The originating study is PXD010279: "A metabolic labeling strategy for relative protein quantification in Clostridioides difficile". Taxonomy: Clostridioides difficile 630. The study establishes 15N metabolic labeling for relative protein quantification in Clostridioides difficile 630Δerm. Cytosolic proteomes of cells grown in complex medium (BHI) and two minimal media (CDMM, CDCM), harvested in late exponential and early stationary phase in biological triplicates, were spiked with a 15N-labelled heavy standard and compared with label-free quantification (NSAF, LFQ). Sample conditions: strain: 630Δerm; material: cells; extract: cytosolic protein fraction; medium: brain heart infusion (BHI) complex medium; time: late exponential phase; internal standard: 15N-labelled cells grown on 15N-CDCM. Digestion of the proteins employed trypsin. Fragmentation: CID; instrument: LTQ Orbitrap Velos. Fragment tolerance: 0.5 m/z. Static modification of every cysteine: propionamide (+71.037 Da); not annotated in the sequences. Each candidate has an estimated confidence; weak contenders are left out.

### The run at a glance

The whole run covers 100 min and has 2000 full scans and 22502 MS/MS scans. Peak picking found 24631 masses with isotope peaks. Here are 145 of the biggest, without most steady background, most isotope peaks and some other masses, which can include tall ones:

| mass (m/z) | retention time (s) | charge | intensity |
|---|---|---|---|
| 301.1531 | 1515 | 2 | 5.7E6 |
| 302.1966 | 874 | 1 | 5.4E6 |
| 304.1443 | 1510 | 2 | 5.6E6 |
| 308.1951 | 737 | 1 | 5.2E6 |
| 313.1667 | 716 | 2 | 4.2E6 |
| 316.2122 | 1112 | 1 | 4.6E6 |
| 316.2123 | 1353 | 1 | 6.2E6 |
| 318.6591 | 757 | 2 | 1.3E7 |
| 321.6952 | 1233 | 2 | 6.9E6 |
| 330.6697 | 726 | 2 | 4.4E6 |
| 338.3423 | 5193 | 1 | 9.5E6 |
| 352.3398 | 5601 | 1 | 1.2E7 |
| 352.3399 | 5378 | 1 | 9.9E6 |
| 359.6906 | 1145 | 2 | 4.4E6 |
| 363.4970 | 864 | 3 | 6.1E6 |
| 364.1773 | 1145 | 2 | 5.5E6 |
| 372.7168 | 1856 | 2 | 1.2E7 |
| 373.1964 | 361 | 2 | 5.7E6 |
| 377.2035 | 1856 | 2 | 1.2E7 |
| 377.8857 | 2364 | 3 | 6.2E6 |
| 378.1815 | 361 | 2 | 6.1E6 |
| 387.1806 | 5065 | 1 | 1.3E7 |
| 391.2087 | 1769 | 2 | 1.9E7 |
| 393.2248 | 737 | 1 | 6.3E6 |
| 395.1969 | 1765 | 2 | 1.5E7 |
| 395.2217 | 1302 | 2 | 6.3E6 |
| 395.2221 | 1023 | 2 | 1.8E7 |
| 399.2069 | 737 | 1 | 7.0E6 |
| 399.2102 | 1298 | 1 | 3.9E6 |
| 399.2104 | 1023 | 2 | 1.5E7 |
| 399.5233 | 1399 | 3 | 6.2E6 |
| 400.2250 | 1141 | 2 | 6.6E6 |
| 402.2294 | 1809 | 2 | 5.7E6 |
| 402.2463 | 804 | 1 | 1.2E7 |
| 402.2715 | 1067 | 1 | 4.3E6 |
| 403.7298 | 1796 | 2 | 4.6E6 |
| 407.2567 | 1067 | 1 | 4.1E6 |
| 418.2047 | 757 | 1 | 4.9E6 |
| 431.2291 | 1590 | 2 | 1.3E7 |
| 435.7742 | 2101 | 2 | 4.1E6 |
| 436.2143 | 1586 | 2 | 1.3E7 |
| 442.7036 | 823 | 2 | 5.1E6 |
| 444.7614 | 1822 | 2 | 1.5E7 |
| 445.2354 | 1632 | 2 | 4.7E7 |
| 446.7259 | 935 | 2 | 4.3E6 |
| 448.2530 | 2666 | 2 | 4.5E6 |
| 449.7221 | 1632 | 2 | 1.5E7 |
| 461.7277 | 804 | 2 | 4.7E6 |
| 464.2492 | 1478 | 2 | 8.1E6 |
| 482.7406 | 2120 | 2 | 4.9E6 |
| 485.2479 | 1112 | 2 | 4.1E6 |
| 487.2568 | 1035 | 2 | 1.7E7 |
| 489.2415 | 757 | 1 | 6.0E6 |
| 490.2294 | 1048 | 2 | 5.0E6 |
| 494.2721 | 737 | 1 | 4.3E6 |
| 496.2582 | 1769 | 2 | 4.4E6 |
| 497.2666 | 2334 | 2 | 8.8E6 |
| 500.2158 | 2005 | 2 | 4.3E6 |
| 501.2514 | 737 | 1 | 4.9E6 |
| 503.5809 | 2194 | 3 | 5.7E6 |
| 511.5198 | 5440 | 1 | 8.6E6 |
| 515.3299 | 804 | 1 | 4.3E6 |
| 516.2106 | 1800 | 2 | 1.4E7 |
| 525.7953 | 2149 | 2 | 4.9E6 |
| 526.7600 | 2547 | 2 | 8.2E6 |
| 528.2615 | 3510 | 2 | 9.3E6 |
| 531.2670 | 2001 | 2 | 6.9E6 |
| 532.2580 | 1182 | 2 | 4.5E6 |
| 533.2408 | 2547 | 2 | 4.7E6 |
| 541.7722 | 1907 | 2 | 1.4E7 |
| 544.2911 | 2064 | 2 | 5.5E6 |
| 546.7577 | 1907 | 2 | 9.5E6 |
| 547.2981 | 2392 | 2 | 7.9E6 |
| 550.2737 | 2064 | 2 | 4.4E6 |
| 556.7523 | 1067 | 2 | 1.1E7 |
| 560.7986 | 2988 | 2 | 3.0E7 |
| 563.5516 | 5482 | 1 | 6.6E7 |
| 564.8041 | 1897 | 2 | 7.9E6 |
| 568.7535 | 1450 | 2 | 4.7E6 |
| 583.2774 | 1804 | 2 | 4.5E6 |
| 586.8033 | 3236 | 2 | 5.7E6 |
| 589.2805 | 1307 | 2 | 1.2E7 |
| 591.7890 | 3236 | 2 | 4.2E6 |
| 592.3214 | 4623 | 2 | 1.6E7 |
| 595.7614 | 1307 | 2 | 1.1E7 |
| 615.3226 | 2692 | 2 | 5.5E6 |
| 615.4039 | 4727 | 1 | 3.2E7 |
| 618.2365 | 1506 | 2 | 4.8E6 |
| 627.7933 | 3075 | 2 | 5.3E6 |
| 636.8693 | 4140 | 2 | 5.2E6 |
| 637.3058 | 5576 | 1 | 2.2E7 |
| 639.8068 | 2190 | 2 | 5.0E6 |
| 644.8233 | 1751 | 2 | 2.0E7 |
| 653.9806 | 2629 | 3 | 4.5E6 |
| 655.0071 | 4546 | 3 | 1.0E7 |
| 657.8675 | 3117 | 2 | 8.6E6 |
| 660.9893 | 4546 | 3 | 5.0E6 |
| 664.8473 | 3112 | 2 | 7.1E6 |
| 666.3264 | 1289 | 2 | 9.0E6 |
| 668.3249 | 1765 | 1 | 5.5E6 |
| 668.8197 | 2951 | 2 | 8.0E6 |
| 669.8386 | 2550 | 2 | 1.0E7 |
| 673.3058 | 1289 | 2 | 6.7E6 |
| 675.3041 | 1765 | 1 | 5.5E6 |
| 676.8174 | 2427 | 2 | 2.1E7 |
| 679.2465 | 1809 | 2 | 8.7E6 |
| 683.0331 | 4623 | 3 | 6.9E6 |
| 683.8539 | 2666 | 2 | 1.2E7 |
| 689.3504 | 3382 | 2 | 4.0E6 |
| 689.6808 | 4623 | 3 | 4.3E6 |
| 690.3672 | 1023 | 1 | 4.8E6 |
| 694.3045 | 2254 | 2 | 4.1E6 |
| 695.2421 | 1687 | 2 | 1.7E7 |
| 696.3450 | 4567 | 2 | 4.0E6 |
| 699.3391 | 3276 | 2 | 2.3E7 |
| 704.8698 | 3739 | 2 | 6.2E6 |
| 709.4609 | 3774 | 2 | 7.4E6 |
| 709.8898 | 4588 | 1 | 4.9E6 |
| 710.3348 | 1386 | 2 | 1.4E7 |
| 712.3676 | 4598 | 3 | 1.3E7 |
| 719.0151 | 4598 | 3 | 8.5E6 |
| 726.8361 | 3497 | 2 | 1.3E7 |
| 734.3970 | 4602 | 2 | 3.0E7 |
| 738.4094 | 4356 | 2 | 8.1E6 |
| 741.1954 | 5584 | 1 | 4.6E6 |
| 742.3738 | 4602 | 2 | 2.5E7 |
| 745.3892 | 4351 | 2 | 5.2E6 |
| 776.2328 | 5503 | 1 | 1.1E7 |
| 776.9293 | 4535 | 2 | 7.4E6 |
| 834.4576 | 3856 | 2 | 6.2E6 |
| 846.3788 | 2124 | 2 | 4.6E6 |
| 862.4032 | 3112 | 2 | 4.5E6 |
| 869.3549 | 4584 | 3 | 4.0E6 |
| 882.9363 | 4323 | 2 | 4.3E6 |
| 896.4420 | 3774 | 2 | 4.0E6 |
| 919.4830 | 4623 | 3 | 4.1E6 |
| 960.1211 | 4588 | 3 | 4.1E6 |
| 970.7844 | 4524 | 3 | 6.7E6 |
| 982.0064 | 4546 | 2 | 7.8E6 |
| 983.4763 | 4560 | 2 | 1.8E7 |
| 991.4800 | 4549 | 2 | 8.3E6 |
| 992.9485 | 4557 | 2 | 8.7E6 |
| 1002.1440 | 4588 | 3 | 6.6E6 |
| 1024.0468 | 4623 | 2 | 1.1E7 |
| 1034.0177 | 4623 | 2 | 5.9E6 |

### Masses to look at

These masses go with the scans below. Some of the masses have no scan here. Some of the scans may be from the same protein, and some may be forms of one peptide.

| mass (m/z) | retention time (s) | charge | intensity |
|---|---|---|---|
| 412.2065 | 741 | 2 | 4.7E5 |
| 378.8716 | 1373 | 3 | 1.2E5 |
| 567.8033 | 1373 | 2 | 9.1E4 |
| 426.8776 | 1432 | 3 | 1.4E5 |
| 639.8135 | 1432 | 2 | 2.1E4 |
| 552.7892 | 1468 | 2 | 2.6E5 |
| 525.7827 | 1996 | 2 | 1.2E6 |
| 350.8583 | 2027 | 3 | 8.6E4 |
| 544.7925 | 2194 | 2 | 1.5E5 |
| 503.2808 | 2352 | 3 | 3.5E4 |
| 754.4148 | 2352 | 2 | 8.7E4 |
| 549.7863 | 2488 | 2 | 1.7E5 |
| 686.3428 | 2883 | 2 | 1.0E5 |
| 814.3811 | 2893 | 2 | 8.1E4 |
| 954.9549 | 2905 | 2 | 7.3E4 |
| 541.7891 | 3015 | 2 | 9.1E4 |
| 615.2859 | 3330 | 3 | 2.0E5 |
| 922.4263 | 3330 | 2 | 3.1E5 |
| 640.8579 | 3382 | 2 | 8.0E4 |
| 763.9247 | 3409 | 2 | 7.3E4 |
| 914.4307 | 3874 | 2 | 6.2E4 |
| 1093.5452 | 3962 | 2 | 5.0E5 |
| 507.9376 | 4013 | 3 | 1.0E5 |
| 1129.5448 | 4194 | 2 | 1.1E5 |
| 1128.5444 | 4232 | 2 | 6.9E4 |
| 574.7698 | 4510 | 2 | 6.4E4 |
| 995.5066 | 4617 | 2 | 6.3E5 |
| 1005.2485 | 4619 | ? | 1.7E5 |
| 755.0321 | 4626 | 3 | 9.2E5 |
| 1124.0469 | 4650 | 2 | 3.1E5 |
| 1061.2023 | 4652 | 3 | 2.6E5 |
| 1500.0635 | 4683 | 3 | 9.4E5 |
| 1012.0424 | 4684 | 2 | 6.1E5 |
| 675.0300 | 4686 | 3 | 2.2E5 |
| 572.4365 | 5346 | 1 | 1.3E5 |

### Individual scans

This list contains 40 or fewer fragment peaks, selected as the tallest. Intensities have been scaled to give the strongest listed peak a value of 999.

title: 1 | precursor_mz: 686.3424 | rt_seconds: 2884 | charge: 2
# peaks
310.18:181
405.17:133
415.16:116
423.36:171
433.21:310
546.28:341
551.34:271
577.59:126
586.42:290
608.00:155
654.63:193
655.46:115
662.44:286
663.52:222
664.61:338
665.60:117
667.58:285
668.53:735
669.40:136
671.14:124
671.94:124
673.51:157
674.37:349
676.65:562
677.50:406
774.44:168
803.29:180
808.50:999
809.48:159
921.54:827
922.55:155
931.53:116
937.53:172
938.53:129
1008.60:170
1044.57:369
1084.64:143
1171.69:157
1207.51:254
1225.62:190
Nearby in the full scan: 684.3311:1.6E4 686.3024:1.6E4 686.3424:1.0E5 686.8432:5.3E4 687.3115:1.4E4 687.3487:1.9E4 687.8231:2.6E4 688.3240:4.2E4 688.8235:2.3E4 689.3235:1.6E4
Labelled peaks: 310.18 is y2, 423.36 is y3, 551.34 is y4, 808.50 is y6, 921.54 is y7, 1084.64 is y8, 1171.69 is y9, 586.42 is y9++, 1225.62 is b10, 662.44 is y5-H2O, 433.21 is b4-H2O, 546.28 is b5-H2O, 674.37 is b6-H2O, 931.53 is b8-H2O, 1044.57 is b9-H2O, 1207.51 is b10-H2O, 809.48 is y6 M+1, 922.55 is y7 M+1
Sequence: EASYLQEQLYK, probability 99%
From: Peptidase, M20D family (CD630_32210, Q17ZW3)

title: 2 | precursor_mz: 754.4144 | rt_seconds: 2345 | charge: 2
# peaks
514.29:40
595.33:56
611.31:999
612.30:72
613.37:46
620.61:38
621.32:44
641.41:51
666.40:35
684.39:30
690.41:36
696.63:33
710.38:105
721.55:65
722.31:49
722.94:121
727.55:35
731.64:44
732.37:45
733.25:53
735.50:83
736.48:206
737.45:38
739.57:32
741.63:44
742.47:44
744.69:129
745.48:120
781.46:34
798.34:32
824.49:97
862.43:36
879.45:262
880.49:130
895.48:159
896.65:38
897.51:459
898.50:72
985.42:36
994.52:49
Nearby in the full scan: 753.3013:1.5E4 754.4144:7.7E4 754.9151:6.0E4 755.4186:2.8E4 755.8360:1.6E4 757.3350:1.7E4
Labelled peaks: 611.31 is y6, 710.38 is y7, 824.49 is y8, 895.48 is y9, 613.37 is b6, 684.39 is b7, 798.34 is b8, 897.51 is b9, 595.33 is b6-H2O, 666.40 is b7-H2O, 781.46 is b8-NH3, 879.45 is b9-H2O, 612.30 is y6 M+1, 896.65 is y9 M+1, 898.50 is b9 M+1
Sequence: ILEGTVANVPPQGGR, probability 99%
From: ATP-dependent Clp protease ATP-binding subunit ClpX (clpX, Q180E8)

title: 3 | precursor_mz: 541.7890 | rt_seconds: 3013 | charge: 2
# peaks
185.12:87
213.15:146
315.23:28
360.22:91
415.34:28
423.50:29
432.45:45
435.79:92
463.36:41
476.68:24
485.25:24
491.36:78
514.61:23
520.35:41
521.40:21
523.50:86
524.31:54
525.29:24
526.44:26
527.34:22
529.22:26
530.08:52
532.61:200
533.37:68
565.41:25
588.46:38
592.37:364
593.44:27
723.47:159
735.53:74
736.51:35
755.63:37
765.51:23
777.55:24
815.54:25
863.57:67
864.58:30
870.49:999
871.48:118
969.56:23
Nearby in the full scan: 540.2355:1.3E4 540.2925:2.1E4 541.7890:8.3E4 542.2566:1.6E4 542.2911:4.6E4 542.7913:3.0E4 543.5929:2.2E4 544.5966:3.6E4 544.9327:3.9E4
Labelled peaks: 592.37 is y5, 723.47 is y6, 870.49 is y7, 435.79 is y7++, 969.56 is y8, 213.15 is b2, 360.22 is b3, 491.36 is b4, 588.46 is b5, 315.23 is y3-NH3, 185.12 is a2, 463.36 is a4, 532.61 is parent-H2O++, 593.44 is y5 M+1, 871.48 is y7 M+1
Sequence: IVFMPYNAK, probability 99%
From: CDP-glycerol:Poly(Glycerophosphate) glycerophosphotransferase (CD630_02440, Q18CY0)

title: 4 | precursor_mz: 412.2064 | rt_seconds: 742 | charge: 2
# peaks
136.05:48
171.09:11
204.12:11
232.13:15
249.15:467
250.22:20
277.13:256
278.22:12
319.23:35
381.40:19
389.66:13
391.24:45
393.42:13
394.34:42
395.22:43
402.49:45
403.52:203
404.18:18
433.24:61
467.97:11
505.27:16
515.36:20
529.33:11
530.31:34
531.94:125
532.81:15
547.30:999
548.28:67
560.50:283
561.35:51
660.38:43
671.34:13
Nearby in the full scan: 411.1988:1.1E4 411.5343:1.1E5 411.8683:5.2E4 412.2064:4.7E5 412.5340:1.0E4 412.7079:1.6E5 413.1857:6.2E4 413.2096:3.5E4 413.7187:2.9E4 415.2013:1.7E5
Labelled peaks: 232.13 is y2, 319.23 is y3, 433.24 is y4, 547.30 is y5, 660.38 is y6, 277.13 is b2, 391.24 is b3, 505.27 is b4, 530.31 is y5-NH3, 249.15 is a2, 403.52 is parent-H2O++, 548.28 is y5 M+1
Sequence: YINNSGR, probability 99%
From: CDP-glycerol:Poly(Glycerophosphate) glycerophosphotransferase (CD630_02440, Q18CY0)

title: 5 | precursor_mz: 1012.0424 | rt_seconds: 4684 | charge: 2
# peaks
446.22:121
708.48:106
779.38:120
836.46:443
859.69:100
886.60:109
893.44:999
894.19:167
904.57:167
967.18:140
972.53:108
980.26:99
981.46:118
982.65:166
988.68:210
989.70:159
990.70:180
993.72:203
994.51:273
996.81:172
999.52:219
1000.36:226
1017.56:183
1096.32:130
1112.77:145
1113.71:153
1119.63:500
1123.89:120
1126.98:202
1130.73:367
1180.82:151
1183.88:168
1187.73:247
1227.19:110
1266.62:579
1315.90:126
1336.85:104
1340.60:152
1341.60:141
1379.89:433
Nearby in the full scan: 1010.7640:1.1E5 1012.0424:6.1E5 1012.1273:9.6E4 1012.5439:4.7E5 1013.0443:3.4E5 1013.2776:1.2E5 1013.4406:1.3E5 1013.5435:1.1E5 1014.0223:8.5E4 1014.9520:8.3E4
Labelled peaks: 446.22 is y4, 708.48 is y6, 779.38 is y7, 836.46 is y8, 893.44 is y9, 1119.63 is y11, 1266.62 is y12, 1379.89 is y13, 904.57 is b8, 1017.56 is b9, 1130.73 is b10, 1187.73 is b11, 1315.90 is b13, 886.60 is b8-H2O, 999.52 is b9-H2O, 1112.77 is b10-H2O, 1113.71 is b10-NH3
Sequence: IDTTNVLFILGGAFDGLEK, probability 99%
From: ATP-dependent Clp protease ATP-binding subunit ClpX (clpX, Q180E8)

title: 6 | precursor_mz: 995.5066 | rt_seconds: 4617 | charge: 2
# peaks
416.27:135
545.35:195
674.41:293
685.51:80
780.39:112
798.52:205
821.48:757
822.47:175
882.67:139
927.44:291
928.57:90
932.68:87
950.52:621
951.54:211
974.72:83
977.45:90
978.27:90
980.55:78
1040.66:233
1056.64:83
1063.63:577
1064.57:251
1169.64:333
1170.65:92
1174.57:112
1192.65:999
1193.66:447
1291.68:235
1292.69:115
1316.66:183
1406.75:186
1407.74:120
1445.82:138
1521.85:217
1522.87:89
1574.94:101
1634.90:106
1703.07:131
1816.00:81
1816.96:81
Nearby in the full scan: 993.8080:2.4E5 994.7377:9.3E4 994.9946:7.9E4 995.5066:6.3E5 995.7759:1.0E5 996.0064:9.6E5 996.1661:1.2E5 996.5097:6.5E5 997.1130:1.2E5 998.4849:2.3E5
Labelled peaks: 416.27 is y4, 545.35 is y5, 674.41 is y6, 821.48 is y7, 950.52 is y8, 1063.63 is y9, 1192.65 is y10, 1291.68 is y11, 1406.75 is y12, 1521.85 is y13, 1634.90 is y14, 882.67 is y15++, 798.52 is b7, 927.44 is b8, 1040.66 is b9, 1169.64 is b10, 1316.66 is b11, 1445.82 is b12, 1574.94 is b13, 1816.00 is b16, 1174.57 is y10-H2O, 780.39 is b7-H2O, 822.47 is y7 M+1, 928.57 is b8 M+1, 951.54 is y8 M+1, 1064.57 is y9 M+1, 1170.65 is b10 M+1, 1193.66 is y10 M+1, 1292.69 is y11 M+1, 1407.74 is y12 M+1, 1522.87 is y13 M+1, 1816.96 is b16 M+1
Sequence: LLELDDVELEFEEGALR, probability 99%
From: ATP-dependent Clp protease ATP-binding subunit ClpX (clpX, Q180E8)

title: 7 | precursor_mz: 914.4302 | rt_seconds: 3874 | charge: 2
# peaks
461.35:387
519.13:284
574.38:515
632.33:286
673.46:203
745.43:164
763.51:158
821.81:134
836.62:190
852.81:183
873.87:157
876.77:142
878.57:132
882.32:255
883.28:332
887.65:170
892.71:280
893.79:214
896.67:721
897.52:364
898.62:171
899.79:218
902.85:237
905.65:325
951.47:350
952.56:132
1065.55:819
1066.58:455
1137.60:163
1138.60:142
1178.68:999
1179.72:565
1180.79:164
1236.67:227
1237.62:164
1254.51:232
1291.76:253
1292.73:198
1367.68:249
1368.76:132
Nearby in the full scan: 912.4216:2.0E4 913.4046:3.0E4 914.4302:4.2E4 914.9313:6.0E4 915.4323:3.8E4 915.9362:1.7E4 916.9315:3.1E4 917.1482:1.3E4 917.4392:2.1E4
Labelled peaks: 461.35 is y4, 574.38 is y5, 673.46 is y6, 836.62 is y7, 951.47 is y8, 1065.55 is y9, 1178.68 is y10, 1291.76 is y11, 763.51 is b6, 1254.51 is b10, 1367.68 is b11, 519.13 is b4-H2O, 632.33 is b5-H2O, 745.43 is b6-H2O, 1137.60 is b9-H2O, 1236.67 is b10-H2O, 905.65 is parent-H2O++, 952.56 is y8 M+1, 1066.58 is y9 M+1, 1138.60 is b9-H2O M+1, 1179.72 is y10 M+1, 1237.62 is b10-H2O M+1, 1292.73 is y11 M+1, 1368.76 is b11 M+1
Sequence: EM[Oxidation]MEILNDYVIGQEK, probability 55%; EMM[Oxidation]EILNDYVIGQEK, probability 40%
From: ATP-dependent Clp protease ATP-binding subunit ClpX (clpX, Q180E8)

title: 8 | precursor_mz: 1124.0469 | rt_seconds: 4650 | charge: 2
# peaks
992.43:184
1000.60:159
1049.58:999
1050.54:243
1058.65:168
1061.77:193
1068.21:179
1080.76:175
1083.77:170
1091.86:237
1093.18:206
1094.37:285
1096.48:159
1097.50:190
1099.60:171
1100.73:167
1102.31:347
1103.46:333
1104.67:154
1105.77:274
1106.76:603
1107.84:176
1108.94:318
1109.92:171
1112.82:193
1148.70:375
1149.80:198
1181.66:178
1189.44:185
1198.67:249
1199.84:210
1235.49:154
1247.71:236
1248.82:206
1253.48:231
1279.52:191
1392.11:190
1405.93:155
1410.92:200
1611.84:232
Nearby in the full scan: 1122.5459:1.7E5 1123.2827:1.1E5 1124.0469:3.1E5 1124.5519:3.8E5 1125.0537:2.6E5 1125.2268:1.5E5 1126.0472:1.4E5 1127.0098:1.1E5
Labelled peaks: 992.43 is y8, 1049.58 is y9, 1148.70 is y10, 1247.71 is y11, 1611.84 is y14, 1000.60 is b8, 1099.60 is b9, 1198.67 is b10, 1181.66 is b10-NH3, 1050.54 is y9 M+1, 1149.80 is y10 M+1, 1199.84 is b10 M+1, 1248.82 is y11 M+1
Sequence: IFDIFSNYVVGEEDMDLIK, probability 90%
From: CDP-glycerol:Poly(Glycerophosphate) glycerophosphotransferase (CD630_02440, Q18CY0)

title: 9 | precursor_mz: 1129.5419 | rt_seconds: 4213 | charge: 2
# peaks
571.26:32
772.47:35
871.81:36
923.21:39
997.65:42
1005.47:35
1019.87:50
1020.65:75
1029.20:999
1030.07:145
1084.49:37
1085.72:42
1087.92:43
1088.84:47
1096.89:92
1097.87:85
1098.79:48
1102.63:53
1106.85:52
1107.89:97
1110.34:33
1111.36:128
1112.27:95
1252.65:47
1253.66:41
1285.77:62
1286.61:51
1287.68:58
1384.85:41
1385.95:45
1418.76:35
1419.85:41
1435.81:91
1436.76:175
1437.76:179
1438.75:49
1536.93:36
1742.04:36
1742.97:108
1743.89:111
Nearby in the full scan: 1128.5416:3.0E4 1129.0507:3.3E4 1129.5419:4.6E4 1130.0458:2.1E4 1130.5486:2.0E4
Labelled peaks: 571.26 is y4, 997.65 is y8, 1084.49 is y9, 1285.77 is y11, 1384.85 is y12, 1085.72 is b10, 1005.47 is y18-H2O++, 1286.61 is y11 M+1
Sequence: NNNLSESIVNSSLEAINYM[Oxidation]K as its M+2 isotope, probability 30%; NNN[Deamidated]LSESIVNSSLEAINYM[Oxidation]K as its M+1 isotope, probability 15%; NN[Deamidated]NLSESIVNSSLEAINYM[Oxidation]K as its M+1 isotope, probability 10%; NNNLSESIVN[Deamidated]SSLEAINYM[Oxidation]K as its M+1 isotope, probability 10%
From: CDP-glycerol:Poly(Glycerophosphate) glycerophosphotransferase (CD630_02440, Q18CY0), if the peptide is right

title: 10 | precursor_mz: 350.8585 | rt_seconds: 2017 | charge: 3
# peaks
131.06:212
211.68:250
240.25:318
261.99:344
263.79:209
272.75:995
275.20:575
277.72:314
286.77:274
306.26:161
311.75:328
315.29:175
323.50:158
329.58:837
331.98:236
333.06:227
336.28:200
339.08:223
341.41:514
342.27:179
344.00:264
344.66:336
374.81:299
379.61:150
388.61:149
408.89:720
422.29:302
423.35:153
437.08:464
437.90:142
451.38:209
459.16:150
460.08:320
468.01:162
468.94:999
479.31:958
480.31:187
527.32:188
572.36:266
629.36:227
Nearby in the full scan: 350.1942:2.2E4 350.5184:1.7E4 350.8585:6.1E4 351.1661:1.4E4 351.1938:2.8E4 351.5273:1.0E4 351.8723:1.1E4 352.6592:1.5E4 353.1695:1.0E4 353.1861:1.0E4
Labelled peaks: 275.20 is y3, 422.29 is y4, 211.68 is y4++, 479.31 is y5, 240.25 is y5++, 468.94 is y9++, 572.36 is b6, 286.77 is b6++, 629.36 is b7, 315.29 is b7++, 388.61 is b8++, 306.26 is b7-H2O++, 480.31 is y5 M+1
Sequence: GGDKTLGFGAK, probability 98%
From: ATP-dependent Clp protease ATP-binding subunit ClpX (clpX, Q180E8)

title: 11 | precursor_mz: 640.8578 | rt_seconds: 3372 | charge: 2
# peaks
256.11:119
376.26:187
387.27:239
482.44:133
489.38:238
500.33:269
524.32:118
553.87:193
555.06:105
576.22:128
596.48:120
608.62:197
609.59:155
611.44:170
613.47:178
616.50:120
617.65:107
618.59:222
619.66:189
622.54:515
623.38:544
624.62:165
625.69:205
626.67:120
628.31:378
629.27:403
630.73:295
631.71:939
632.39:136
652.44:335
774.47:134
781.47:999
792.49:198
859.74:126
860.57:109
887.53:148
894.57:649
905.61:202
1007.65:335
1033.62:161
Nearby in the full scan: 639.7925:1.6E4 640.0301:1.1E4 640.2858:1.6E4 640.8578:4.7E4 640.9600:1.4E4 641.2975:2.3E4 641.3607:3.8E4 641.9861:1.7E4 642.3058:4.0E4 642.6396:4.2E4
Labelled peaks: 376.26 is y3, 489.38 is y4, 652.44 is y5, 781.47 is y6, 894.57 is y7, 1007.65 is y8, 553.87 is y9++, 387.27 is b4, 500.33 is b5, 629.27 is b6, 792.49 is b7, 905.61 is b8, 1033.62 is b9, 256.11 is b3-H2O, 482.44 is b5-H2O, 611.44 is b6-H2O, 774.47 is b7-H2O, 887.53 is b8-H2O, 631.71 is parent-H2O++
Sequence: SSVLIEYIQTK, probability 99%
From: CDP-glycerol:Poly(Glycerophosphate) glycerophosphotransferase (CD630_02440, Q18CY0)

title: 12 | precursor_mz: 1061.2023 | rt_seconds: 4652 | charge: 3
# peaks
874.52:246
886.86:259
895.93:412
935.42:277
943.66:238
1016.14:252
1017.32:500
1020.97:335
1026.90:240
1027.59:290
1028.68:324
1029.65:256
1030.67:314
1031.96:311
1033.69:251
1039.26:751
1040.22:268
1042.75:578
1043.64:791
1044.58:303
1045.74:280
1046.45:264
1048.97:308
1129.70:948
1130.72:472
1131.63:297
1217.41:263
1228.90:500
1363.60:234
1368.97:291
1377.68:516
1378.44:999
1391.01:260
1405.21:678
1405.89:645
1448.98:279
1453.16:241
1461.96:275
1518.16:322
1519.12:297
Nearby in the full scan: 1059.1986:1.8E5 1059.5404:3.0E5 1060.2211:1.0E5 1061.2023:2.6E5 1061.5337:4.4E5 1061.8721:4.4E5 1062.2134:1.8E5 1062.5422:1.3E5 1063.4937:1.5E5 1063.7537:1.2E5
Labelled peaks: 943.66 is y8, 1129.70 is y10, 1228.90 is y11, 1448.98 is y13, 1377.68 is y26++, 874.52 is b8, 895.93 is b18++, 1405.21 is b27++, 1461.96 is b28++, 1368.97 is y26-H2O++, 1130.72 is y10 M+1
Sequence: TLNVPFAMADATSLTEAGYVGEDVENILLK, probability 60%
From: ATP-dependent Clp protease ATP-binding subunit ClpX (clpX, Q180E8), if the peptide is right

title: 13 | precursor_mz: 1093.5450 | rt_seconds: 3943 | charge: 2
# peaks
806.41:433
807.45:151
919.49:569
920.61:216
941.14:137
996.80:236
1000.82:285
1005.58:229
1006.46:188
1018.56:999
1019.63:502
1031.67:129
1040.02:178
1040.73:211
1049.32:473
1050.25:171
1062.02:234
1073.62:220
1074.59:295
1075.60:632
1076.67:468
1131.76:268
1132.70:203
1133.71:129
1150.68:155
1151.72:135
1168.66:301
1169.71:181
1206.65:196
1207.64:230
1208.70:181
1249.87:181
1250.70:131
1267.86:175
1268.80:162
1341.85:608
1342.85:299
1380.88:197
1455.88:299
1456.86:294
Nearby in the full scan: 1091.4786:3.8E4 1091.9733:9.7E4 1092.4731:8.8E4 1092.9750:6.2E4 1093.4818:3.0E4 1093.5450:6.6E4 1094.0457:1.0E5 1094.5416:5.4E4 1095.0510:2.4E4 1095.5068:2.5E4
Labelled peaks: 806.41 is y7, 919.49 is y8, 1018.56 is y9, 1131.76 is y10, 1341.85 is y12, 1455.88 is y13, 1000.82 is y18++, 1168.66 is b11, 1267.86 is b12, 1380.88 is b13, 1049.32 is b19++, 1150.68 is b11-H2O, 807.45 is y7 M+1, 920.61 is y8 M+1, 1019.63 is y9 M+1, 1132.70 is y10 M+1, 1151.72 is b11-H2O M+1, 1169.71 is b11 M+1, 1268.80 is b12 M+1, 1342.85 is y12 M+1, 1456.86 is y13 M+1
Sequence: SVNEDSVNPIIVLKDQEESA, probability 99%
From: ATP-dependent Clp protease ATP-binding subunit ClpX (clpX, Q180E8)

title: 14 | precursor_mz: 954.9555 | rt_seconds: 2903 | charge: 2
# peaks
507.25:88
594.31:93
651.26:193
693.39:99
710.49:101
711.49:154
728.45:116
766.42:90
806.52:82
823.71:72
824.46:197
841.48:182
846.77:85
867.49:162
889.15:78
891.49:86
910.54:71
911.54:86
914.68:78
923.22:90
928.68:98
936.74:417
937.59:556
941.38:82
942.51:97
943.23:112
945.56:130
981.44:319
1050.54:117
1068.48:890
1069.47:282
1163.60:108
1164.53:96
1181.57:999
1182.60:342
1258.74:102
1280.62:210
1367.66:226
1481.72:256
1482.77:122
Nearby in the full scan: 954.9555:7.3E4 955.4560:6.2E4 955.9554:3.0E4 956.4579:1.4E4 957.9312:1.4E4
Labelled peaks: 507.25 is y4, 594.31 is y5, 651.26 is y6, 766.42 is y7, 867.49 is y8, 981.44 is y9, 1068.48 is y10, 1181.57 is y11, 1280.62 is y12, 1367.66 is y13, 1481.72 is y14, 728.45 is b7, 841.48 is b8, 928.68 is b9, 1258.74 is b12, 1050.54 is y10-H2O, 1163.60 is y11-H2O, 710.49 is b7-H2O, 711.49 is b7-NH3, 823.71 is b8-H2O, 824.46 is b8-NH3, 910.54 is b9-H2O, 911.54 is b9-NH3, 1069.47 is y10 M+1, 1182.60 is y11 M+1, 1482.77 is y14 M+1
Sequence: LNSLNSVLSNTDGSCGEK, probability 99%
From: CDP-glycerol:Poly(Glycerophosphate) glycerophosphotransferase (CD630_02440, Q18CY0)

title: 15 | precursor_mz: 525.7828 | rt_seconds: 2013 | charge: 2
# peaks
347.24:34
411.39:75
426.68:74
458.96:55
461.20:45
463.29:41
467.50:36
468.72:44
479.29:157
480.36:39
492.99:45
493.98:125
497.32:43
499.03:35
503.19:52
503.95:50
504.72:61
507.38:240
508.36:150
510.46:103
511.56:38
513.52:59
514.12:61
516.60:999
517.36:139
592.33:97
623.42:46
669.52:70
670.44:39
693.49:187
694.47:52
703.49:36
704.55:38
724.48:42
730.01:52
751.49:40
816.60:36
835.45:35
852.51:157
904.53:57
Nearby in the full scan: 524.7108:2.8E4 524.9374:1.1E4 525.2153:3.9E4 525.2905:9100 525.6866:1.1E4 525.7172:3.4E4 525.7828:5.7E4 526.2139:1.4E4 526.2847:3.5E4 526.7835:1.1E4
Labelled peaks: 479.29 is y5, 592.33 is y6, 693.49 is y7, 904.53 is b10, 516.60 is parent-H2O++, 480.36 is y5 M+1, 694.47 is y7 M+1
Sequence: GGDKTLGFGAK, probability 99%
From: ATP-dependent Clp protease ATP-binding subunit ClpX (clpX, Q180E8)

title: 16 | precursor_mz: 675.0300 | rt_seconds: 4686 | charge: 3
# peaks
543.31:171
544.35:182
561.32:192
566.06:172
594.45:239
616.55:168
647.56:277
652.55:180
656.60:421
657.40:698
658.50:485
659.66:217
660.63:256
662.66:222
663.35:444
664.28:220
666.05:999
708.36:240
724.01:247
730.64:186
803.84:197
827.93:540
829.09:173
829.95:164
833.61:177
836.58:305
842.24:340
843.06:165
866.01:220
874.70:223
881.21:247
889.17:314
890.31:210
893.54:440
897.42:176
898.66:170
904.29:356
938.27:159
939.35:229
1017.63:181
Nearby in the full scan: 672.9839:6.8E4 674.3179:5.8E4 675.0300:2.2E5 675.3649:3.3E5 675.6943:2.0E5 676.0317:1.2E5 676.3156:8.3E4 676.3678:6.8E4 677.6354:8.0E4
The same neutral mass as scan 5, at another charge and at about the same time. The peaks in common include scan 5's b9, y6, y8 and y9.
Labelled peaks: 561.32 is y5, 708.36 is y6, 836.58 is y8, 893.54 is y9, 1017.63 is b9, 566.06 is b10++, 594.45 is b11++, 874.70 is b17++, 939.35 is b18++, 543.31 is y5-H2O, 544.35 is y5-NH3
Sequence: IDTTNVLFILGGAFDGLEK, probability 90%
From: ATP-dependent Clp protease ATP-binding subunit ClpX (clpX, Q180E8)

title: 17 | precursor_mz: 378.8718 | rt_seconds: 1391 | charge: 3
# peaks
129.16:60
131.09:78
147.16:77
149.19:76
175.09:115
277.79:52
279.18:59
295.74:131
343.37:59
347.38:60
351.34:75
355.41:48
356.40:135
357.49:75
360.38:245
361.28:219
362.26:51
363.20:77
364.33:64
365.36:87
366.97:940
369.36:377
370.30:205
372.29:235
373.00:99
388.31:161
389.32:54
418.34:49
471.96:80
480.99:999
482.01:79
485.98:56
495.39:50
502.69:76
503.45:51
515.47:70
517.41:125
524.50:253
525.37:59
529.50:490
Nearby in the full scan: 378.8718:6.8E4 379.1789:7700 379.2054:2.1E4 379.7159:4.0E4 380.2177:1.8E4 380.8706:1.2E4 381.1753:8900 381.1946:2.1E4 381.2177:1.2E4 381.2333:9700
Labelled peaks: 388.31 is y3, 517.41 is y4, 480.99 is y8++, 524.50 is y9++, 175.09 is b2, 471.96 is y8-H2O++, 372.29 is b4-H2O, 365.36 is b7-H2O++, 389.32 is y3 M+1
Sequence: SSSKDIEIQK, probability 99%
From: ATP-dependent Clp protease ATP-binding subunit ClpX (clpX, Q180E8)

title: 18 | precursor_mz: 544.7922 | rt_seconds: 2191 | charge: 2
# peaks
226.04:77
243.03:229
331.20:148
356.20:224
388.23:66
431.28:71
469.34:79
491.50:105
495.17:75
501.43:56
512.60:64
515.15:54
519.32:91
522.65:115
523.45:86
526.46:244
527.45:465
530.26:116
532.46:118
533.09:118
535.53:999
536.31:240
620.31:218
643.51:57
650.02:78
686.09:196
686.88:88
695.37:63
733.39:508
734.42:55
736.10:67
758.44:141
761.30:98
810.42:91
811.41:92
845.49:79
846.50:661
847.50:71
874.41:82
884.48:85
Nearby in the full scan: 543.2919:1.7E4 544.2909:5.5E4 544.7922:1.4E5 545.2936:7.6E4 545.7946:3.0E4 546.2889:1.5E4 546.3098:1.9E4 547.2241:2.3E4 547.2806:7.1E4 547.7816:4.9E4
Labelled peaks: 331.20 is y3, 388.23 is y4, 519.32 is y5, 620.31 is y6, 733.39 is y7, 846.50 is y8, 243.03 is b2, 356.20 is b3, 469.34 is b4, 758.44 is b7, 845.49 is b8, 226.04 is b2-NH3, 535.53 is parent-H2O++, 734.42 is y7 M+1, 847.50 is y8 M+1
Sequence: NQILTMGSPK, probability 99%
From: CDP-glycerol:Poly(Glycerophosphate) glycerophosphotransferase (CD630_02440, Q18CY0)

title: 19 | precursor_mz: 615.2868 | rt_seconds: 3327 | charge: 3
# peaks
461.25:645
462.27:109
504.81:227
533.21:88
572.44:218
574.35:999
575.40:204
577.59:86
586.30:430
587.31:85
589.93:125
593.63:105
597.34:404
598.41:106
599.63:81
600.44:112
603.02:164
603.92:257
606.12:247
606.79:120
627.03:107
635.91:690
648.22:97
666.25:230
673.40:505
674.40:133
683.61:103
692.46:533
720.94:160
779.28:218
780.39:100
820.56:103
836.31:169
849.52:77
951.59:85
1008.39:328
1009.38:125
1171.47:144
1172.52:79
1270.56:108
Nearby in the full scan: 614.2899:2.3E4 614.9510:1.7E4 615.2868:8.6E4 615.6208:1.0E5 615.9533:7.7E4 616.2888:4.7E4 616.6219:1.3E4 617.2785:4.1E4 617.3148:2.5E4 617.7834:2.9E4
Labelled peaks: 461.25 is y4, 574.35 is y5, 673.40 is y6, 836.31 is y7, 951.59 is y8, 533.21 is y9++, 589.93 is y10++, 666.25 is b5, 779.28 is b6, 1008.39 is b8, 504.81 is b8++, 1171.47 is b9, 586.30 is b9++, 1270.56 is b10, 635.91 is b10++, 692.46 is b11++, 720.94 is b12++, 648.22 is b5-H2O, 462.27 is y4 M+1, 575.40 is y5 M+1, 674.40 is y6 M+1, 780.39 is b6 M+1, 1009.38 is b8 M+1, 1172.52 is b9 M+1
Sequence: EM[Oxidation]M[Oxidation]EILNDYVIGQEK, probability 99%
From: ATP-dependent Clp protease ATP-binding subunit ClpX (clpX, Q180E8)

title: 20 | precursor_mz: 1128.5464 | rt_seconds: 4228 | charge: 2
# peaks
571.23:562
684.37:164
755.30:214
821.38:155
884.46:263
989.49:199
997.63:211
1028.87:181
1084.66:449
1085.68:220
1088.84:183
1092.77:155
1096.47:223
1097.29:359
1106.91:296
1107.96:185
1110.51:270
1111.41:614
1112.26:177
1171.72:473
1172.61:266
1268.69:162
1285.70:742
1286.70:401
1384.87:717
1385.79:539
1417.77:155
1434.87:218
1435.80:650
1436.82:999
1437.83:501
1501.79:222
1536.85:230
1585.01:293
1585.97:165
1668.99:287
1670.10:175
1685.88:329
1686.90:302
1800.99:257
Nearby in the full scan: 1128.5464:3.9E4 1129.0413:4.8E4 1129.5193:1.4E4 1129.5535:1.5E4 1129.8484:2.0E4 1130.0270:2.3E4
Labelled peaks: 571.23 is y4, 684.37 is y5, 755.30 is y6, 884.46 is y7, 997.63 is y8, 1084.66 is y9, 1171.72 is y10, 1285.70 is y11, 1384.87 is y12, 1585.01 is y14, 1800.99 is y16, 1501.79 is b14, 1685.88 is b16, 1268.69 is y11-NH3, 1668.99 is b16-NH3, 1286.70 is y11 M+1, 1385.79 is y12 M+1, 1585.97 is y14 M+1, 1670.10 is b16-NH3 M+1, 1686.90 is b16 M+1
Sequence: NNNLSESIVNSSLEAINYM[Oxidation]K, probability 99%
From: CDP-glycerol:Poly(Glycerophosphate) glycerophosphotransferase (CD630_02440, Q18CY0)

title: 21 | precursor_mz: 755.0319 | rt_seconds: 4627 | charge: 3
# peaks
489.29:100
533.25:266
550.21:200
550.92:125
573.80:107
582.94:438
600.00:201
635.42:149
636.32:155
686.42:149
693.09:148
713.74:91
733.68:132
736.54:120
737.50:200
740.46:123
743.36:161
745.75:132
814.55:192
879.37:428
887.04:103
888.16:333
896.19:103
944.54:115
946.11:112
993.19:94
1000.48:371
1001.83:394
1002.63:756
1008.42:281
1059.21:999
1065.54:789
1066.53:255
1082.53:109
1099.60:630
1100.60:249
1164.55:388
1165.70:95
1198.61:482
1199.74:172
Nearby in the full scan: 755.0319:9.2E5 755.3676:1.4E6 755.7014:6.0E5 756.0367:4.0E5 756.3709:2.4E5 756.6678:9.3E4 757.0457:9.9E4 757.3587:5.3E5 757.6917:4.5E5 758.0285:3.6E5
Relative to scan 8, this peptide measures about 15.99 Da heavier. Recurring here: scan 8's b8, b9 and b10. Moved by the same mass: scan 8's y8 to 1008.42, y9 to 1065.54, y10 to 1164.55.
Labelled peaks: 635.42 is y5, 879.37 is y7, 1008.42 is y8, 1065.54 is y9, 533.25 is y9++, 1164.55 is y10, 582.94 is y10++, 713.74 is y12++, 814.55 is y14++, 888.16 is y15++, 944.54 is y16++, 1001.83 is y17++, 489.29 is b4, 636.32 is b5, 1000.48 is b8, 1099.60 is b9, 550.21 is b9++, 1198.61 is b10, 600.00 is b10++, 693.09 is b12++, 946.11 is b16++, 1002.63 is b17++, 1059.21 is b18++, 573.80 is y10-H2O++, 1082.53 is b9-NH3, 1066.53 is y9 M+1, 1100.60 is b9 M+1, 1165.70 is y10 M+1, 1199.74 is b10 M+1
Sequence: IFDIFSNYVVGEEDM[Oxidation]DLIK, probability 99%
From: CDP-glycerol:Poly(Glycerophosphate) glycerophosphotransferase (CD630_02440, Q18CY0)

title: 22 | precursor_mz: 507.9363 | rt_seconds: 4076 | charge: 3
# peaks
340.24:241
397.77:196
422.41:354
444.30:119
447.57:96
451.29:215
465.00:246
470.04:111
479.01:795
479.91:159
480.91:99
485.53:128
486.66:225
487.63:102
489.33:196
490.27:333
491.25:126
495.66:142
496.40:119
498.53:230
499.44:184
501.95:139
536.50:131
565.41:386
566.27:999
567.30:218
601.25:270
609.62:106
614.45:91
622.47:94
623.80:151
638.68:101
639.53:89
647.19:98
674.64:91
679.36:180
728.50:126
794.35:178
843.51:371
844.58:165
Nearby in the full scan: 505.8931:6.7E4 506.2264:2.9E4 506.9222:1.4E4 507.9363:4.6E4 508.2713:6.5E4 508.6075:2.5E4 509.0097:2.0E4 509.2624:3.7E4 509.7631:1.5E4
Labelled peaks: 451.29 is y3, 566.27 is y4, 679.36 is y5, 340.24 is y5++, 794.35 is y6, 397.77 is y6++, 565.41 is b5, 728.50 is b6, 843.51 is b7, 422.41 is b7++, 479.01 is b8++, 536.50 is b9++, 674.64 is b11++, 567.30 is y4 M+1, 844.58 is b7 M+1
Sequence: KPILIYDIDM[Oxidation]ER, probability 99%
From: CDP-glycerol:Poly(Glycerophosphate) glycerophosphotransferase (CD630_02440, Q18CY0)

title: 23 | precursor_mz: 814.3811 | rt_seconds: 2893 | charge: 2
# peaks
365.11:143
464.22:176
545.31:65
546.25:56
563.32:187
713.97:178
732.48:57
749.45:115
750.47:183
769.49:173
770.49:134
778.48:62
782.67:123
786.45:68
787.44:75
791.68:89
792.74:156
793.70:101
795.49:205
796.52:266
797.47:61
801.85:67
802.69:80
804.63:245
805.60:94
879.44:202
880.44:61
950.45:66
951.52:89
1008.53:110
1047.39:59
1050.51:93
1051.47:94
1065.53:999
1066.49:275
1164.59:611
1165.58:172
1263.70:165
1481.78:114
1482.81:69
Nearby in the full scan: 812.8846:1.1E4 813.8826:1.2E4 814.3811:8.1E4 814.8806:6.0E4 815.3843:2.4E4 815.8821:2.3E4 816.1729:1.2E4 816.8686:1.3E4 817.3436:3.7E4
Against scan 21, the neutral mass is about 635.33 Da lighter. Shared peaks include that scan's y7, y8, y9, y10 and y12++. Moved by the same mass: that scan's b8 to 365.11 (b3 here), b9 to 464.22 (b4 here), b10 to 563.32 (b5 here).
Labelled peaks: 750.47 is y6, 879.44 is y7, 1008.53 is y8, 1065.53 is y9, 1164.59 is y10, 1263.70 is y11, 713.97 is y12++, 365.11 is b3, 464.22 is b4, 563.32 is b5, 749.45 is b7, 1481.78 is b13, 1047.39 is y9-H2O, 545.31 is b5-H2O, 880.44 is y7 M+1, 1066.49 is y9 M+1, 1165.58 is y10 M+1, 1482.81 is b13 M+1
Sequence: SNYVVGEEDM[Oxidation]DLIK, probability 99%
From: CDP-glycerol:Poly(Glycerophosphate) glycerophosphotransferase (CD630_02440, Q18CY0)

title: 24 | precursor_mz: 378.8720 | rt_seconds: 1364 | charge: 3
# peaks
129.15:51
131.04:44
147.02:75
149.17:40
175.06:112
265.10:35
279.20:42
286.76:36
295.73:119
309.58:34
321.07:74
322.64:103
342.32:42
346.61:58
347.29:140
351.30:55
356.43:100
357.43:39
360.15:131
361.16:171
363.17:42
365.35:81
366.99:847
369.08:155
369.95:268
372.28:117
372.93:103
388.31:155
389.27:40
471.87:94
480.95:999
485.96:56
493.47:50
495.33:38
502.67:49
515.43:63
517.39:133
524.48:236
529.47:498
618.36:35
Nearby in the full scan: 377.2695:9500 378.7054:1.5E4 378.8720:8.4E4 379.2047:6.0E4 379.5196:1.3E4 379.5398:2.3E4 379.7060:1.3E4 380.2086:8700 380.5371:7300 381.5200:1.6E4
Same precursor as scan 17 and at about the same time. Shared peaks include scan 17's b2, y3, y4, y8++ and y9++.
Labelled peaks: 388.31 is y3, 517.39 is y4, 480.95 is y8++, 524.48 is y9++, 175.06 is b2, 618.36 is b6, 309.58 is b6++, 471.87 is y8-H2O++, 372.28 is b4-H2O, 365.35 is b7-H2O++, 389.27 is y3 M+1
Sequence: SSSKDIEIQK, probability 99%
From: ATP-dependent Clp protease ATP-binding subunit ClpX (clpX, Q180E8)

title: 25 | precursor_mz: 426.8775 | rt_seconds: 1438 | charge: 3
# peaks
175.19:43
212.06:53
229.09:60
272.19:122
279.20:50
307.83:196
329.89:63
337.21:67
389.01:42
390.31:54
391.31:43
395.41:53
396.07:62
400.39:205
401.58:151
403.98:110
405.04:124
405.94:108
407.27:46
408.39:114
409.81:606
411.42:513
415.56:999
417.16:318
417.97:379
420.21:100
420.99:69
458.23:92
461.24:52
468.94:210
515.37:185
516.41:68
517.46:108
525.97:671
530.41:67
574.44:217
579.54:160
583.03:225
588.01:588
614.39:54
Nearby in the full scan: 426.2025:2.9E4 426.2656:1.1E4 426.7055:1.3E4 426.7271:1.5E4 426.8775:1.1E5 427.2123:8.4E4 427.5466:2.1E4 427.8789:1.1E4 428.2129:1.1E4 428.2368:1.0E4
Labelled peaks: 175.19 is y1, 417.16 is y3, 530.41 is y4, 329.89 is y5++, 411.42 is y6++, 468.94 is y7++, 525.97 is y8++, 583.03 is y9++, 229.09 is b2, 458.23 is b4, 212.06 is b2-NH3
Sequence: NNNDYKLNQR, probability 99%
From: CDP-glycerol:Poly(Glycerophosphate) glycerophosphotransferase (CD630_02440, Q18CY0)

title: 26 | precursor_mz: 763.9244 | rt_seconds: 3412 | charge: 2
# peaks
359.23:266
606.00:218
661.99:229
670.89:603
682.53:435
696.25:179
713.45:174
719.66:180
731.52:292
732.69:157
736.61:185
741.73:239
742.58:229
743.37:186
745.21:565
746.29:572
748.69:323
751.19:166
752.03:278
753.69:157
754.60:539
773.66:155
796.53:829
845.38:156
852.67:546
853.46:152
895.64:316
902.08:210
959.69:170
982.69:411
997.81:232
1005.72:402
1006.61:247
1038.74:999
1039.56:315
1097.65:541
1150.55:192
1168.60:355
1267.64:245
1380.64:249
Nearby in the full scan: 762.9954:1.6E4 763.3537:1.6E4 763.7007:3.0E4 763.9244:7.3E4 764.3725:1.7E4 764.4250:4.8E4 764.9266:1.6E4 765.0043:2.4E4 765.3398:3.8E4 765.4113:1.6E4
Relative to scan 13, this peptide measures about 659.24 Da lighter. Recurring here: that scan's b11, b12 and b13. Shifted by that mass, divided by the ion's charge: scan 13's y9 to 359.23 (y3 here), y12 to 682.53 (y6 here), y13 to 796.53 (y7 here), y18++ to 670.89 (y12++ here).
Labelled peaks: 359.23 is y3, 682.53 is y6, 796.53 is y7, 895.64 is y8, 982.69 is y9, 1097.65 is y10, 670.89 is y12++, 845.38 is b8, 1168.60 is b11, 1267.64 is b12, 1380.64 is b13, 661.99 is y12-H2O++, 1150.55 is b11-H2O, 754.60 is parent-H2O++
Sequence: SVNEDSVNPIIVLK, probability 99%
From: ATP-dependent Clp protease ATP-binding subunit ClpX (clpX, Q180E8)

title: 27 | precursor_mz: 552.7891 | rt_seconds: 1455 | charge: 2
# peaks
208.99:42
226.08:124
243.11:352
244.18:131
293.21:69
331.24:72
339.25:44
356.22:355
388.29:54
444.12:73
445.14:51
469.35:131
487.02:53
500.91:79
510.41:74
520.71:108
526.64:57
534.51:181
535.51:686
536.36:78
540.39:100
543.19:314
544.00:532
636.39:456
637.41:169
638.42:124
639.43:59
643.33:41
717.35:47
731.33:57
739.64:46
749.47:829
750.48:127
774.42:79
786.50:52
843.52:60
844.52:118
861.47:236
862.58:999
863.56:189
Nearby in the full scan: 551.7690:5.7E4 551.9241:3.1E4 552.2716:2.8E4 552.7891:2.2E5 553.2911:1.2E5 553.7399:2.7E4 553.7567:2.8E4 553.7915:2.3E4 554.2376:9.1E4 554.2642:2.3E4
Against scan 18, this peptide measures about 15.99 Da heavier. The peaks in common include that scan's b2, b3, b4, y3 and y4. Shifted by that mass: that scan's b7 to 774.42, b8 to 861.47, y5 to 535.51, y6 to 636.39, y7 to 749.47.
Labelled peaks: 244.18 is y2, 331.24 is y3, 388.29 is y4, 535.51 is y5, 636.39 is y6, 749.47 is y7, 862.58 is y8, 243.11 is b2, 356.22 is b3, 469.35 is b4, 717.35 is b6, 774.42 is b7, 861.47 is b8, 226.08 is b2-NH3, 339.25 is b3-NH3, 843.52 is b8-H2O, 844.52 is y8-H2O or b8-NH3, 544.00 is parent-H2O++, 536.36 is y5 M+1, 637.41 is y6 M+1, 750.48 is y7 M+1, 863.56 is y8 M+1
Sequence: NQILTM[Oxidation]GSPK, probability 99%
From: CDP-glycerol:Poly(Glycerophosphate) glycerophosphotransferase (CD630_02440, Q18CY0)

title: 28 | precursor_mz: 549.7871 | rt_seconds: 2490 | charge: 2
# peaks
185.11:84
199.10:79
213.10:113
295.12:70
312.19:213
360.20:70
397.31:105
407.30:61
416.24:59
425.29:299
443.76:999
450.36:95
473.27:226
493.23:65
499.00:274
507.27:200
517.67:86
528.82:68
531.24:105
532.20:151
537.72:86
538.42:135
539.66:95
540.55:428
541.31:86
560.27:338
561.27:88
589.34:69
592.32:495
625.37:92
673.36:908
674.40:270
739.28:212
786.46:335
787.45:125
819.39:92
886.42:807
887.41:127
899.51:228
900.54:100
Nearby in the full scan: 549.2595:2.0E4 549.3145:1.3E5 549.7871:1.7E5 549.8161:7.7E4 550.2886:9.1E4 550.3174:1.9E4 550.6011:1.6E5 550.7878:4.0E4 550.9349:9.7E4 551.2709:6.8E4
Against scan 3, the neutral mass is about 16.00 Da heavier. The peaks in common include that scan's b2, b3 and y5. Moved by the same mass, divided by the ion's charge: scan 3's b4 to 507.27, y6 to 739.28, y7 to 886.42, y7++ to 443.76.
Labelled peaks: 592.32 is y5, 739.28 is y6, 886.42 is y7, 443.76 is y7++, 493.23 is y8++, 213.10 is b2, 360.20 is b3, 507.27 is b4, 185.11 is a2, 540.55 is parent-H2O++, 887.41 is y7 M+1
Sequence: IVFM[Oxidation]PYNAK, probability 98%
From: CDP-glycerol:Poly(Glycerophosphate) glycerophosphotransferase (CD630_02440, Q18CY0)

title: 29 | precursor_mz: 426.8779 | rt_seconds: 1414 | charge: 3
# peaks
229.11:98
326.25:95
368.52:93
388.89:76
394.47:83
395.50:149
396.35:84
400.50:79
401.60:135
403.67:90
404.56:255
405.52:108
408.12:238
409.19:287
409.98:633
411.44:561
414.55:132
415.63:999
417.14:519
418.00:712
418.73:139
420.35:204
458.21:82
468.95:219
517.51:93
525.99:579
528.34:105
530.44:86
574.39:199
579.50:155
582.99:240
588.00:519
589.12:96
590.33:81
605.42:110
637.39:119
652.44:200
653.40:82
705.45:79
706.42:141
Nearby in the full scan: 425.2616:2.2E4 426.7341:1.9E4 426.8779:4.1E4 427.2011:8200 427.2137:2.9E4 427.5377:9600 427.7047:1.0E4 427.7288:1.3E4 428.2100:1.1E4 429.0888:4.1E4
The same precursor as scan 25 and at about the same time. The peaks in common include scan 25's b2, b4, y3, y4, y6++, y7++, y8++ and y9++.
Labelled peaks: 417.14 is y3, 530.44 is y4, 411.44 is y6++, 468.95 is y7++, 525.99 is y8++, 582.99 is y9++, 388.89 is y9+++, 229.11 is b2, 458.21 is b4
Sequence: NNNDYKLNQR, probability 90%
From: CDP-glycerol:Poly(Glycerophosphate) glycerophosphotransferase (CD630_02440, Q18CY0)

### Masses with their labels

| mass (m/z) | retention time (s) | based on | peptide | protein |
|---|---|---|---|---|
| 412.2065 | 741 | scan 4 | YINNSGR | CDP-glycerol:Poly(Glycerophosphate) glycerophosphotransferase (Q18CY0) |
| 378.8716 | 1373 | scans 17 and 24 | SSSKDIEIQK | clpX |
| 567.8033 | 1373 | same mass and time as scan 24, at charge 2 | SSSKDIEIQK | clpX |
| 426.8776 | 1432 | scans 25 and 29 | NNNDYKLNQR | CDP-glycerol:Poly(Glycerophosphate) glycerophosphotransferase (Q18CY0) |
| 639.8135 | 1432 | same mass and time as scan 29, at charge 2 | NNNDYKLNQR | CDP-glycerol:Poly(Glycerophosphate) glycerophosphotransferase (Q18CY0) |
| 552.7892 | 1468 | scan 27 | NQILTM[Oxidation]GSPK | CDP-glycerol:Poly(Glycerophosphate) glycerophosphotransferase (Q18CY0) |
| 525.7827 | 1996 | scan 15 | GGDKTLGFGAK | clpX |
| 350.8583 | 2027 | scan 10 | GGDKTLGFGAK | clpX |
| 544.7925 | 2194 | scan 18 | NQILTMGSPK | CDP-glycerol:Poly(Glycerophosphate) glycerophosphotransferase (Q18CY0) |
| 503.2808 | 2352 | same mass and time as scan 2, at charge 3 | ILEGTVANVPPQGGR | clpX |
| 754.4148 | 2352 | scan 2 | ILEGTVANVPPQGGR | clpX |
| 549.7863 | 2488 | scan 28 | IVFM[Oxidation]PYNAK | CDP-glycerol:Poly(Glycerophosphate) glycerophosphotransferase (Q18CY0) |
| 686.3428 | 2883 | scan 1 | EASYLQEQLYK | Peptidase, M20D family (Q17ZW3) |
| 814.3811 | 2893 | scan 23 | SNYVVGEEDM[Oxidation]DLIK | CDP-glycerol:Poly(Glycerophosphate) glycerophosphotransferase (Q18CY0) |
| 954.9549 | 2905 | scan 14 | LNSLNSVLSNTDGSCGEK | CDP-glycerol:Poly(Glycerophosphate) glycerophosphotransferase (Q18CY0) |
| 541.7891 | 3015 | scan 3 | IVFMPYNAK | CDP-glycerol:Poly(Glycerophosphate) glycerophosphotransferase (Q18CY0) |
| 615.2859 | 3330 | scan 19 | EM[Oxidation]M[Oxidation]EILNDYVIGQEK | clpX |
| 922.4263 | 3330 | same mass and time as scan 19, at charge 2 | EM[Oxidation]M[Oxidation]EILNDYVIGQEK | clpX |
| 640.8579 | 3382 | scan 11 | SSVLIEYIQTK | CDP-glycerol:Poly(Glycerophosphate) glycerophosphotransferase (Q18CY0) |
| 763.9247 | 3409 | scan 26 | SVNEDSVNPIIVLK | clpX |
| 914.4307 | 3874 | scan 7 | EM[Oxidation]MEILNDYVIGQEK (site uncertain) | clpX |
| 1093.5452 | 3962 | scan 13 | SVNEDSVNPIIVLKDQEESA | clpX |
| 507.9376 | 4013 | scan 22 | KPILIYDIDM[Oxidation]ER | CDP-glycerol:Poly(Glycerophosphate) glycerophosphotransferase (Q18CY0) |
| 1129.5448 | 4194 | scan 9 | NNNLSESIVNSSLEAINYM[Oxidation]K as its M+2 isotope (only a guess) | CDP-glycerol:Poly(Glycerophosphate) glycerophosphotransferase (Q18CY0), if the peptide is right |
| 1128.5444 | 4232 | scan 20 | NNNLSESIVNSSLEAINYM[Oxidation]K | CDP-glycerol:Poly(Glycerophosphate) glycerophosphotransferase (Q18CY0) |
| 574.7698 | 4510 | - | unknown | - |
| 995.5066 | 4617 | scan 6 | LLELDDVELEFEEGALR | clpX |
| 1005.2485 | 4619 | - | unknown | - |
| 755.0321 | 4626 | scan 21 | IFDIFSNYVVGEEDM[Oxidation]DLIK | CDP-glycerol:Poly(Glycerophosphate) glycerophosphotransferase (Q18CY0) |
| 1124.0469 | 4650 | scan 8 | IFDIFSNYVVGEEDMDLIK | CDP-glycerol:Poly(Glycerophosphate) glycerophosphotransferase (Q18CY0) |
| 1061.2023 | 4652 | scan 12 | TLNVPFAMADATSLTEAGYVGEDVENILLK (uncertain) | clpX, if the peptide is right |
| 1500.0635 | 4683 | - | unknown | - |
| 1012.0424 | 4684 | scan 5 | IDTTNVLFILGGAFDGLEK | clpX |
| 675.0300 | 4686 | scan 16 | IDTTNVLFILGGAFDGLEK | clpX |
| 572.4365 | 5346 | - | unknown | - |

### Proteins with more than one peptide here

- Scans 2, 5, 6, 7, 10, 13, 15, 16, 17, 19, 24 and 26: 8 peptides of ATP-dependent Clp protease ATP-binding subunit ClpX (clpX, Q180E8). These scans cover residues 65-79, 100-109, 211-225, 235-253, 259-269, 335-351 and 397-416 of its 416 residues. Scan 12 may belong here too.
- Scans 3, 4, 8, 11, 14, 18, 20, 21, 22, 23, 25, 27, 28 and 29: 10 peptides of CDP-glycerol:Poly(Glycerophosphate) glycerophosphotransferase (CD630_02440, Q18CY0). These scans cover residues 28-47, 49-55, 110-118, 269-278, 399-421, 428-446 and 453-480 of its 494 residues. Scan 9 may belong here too.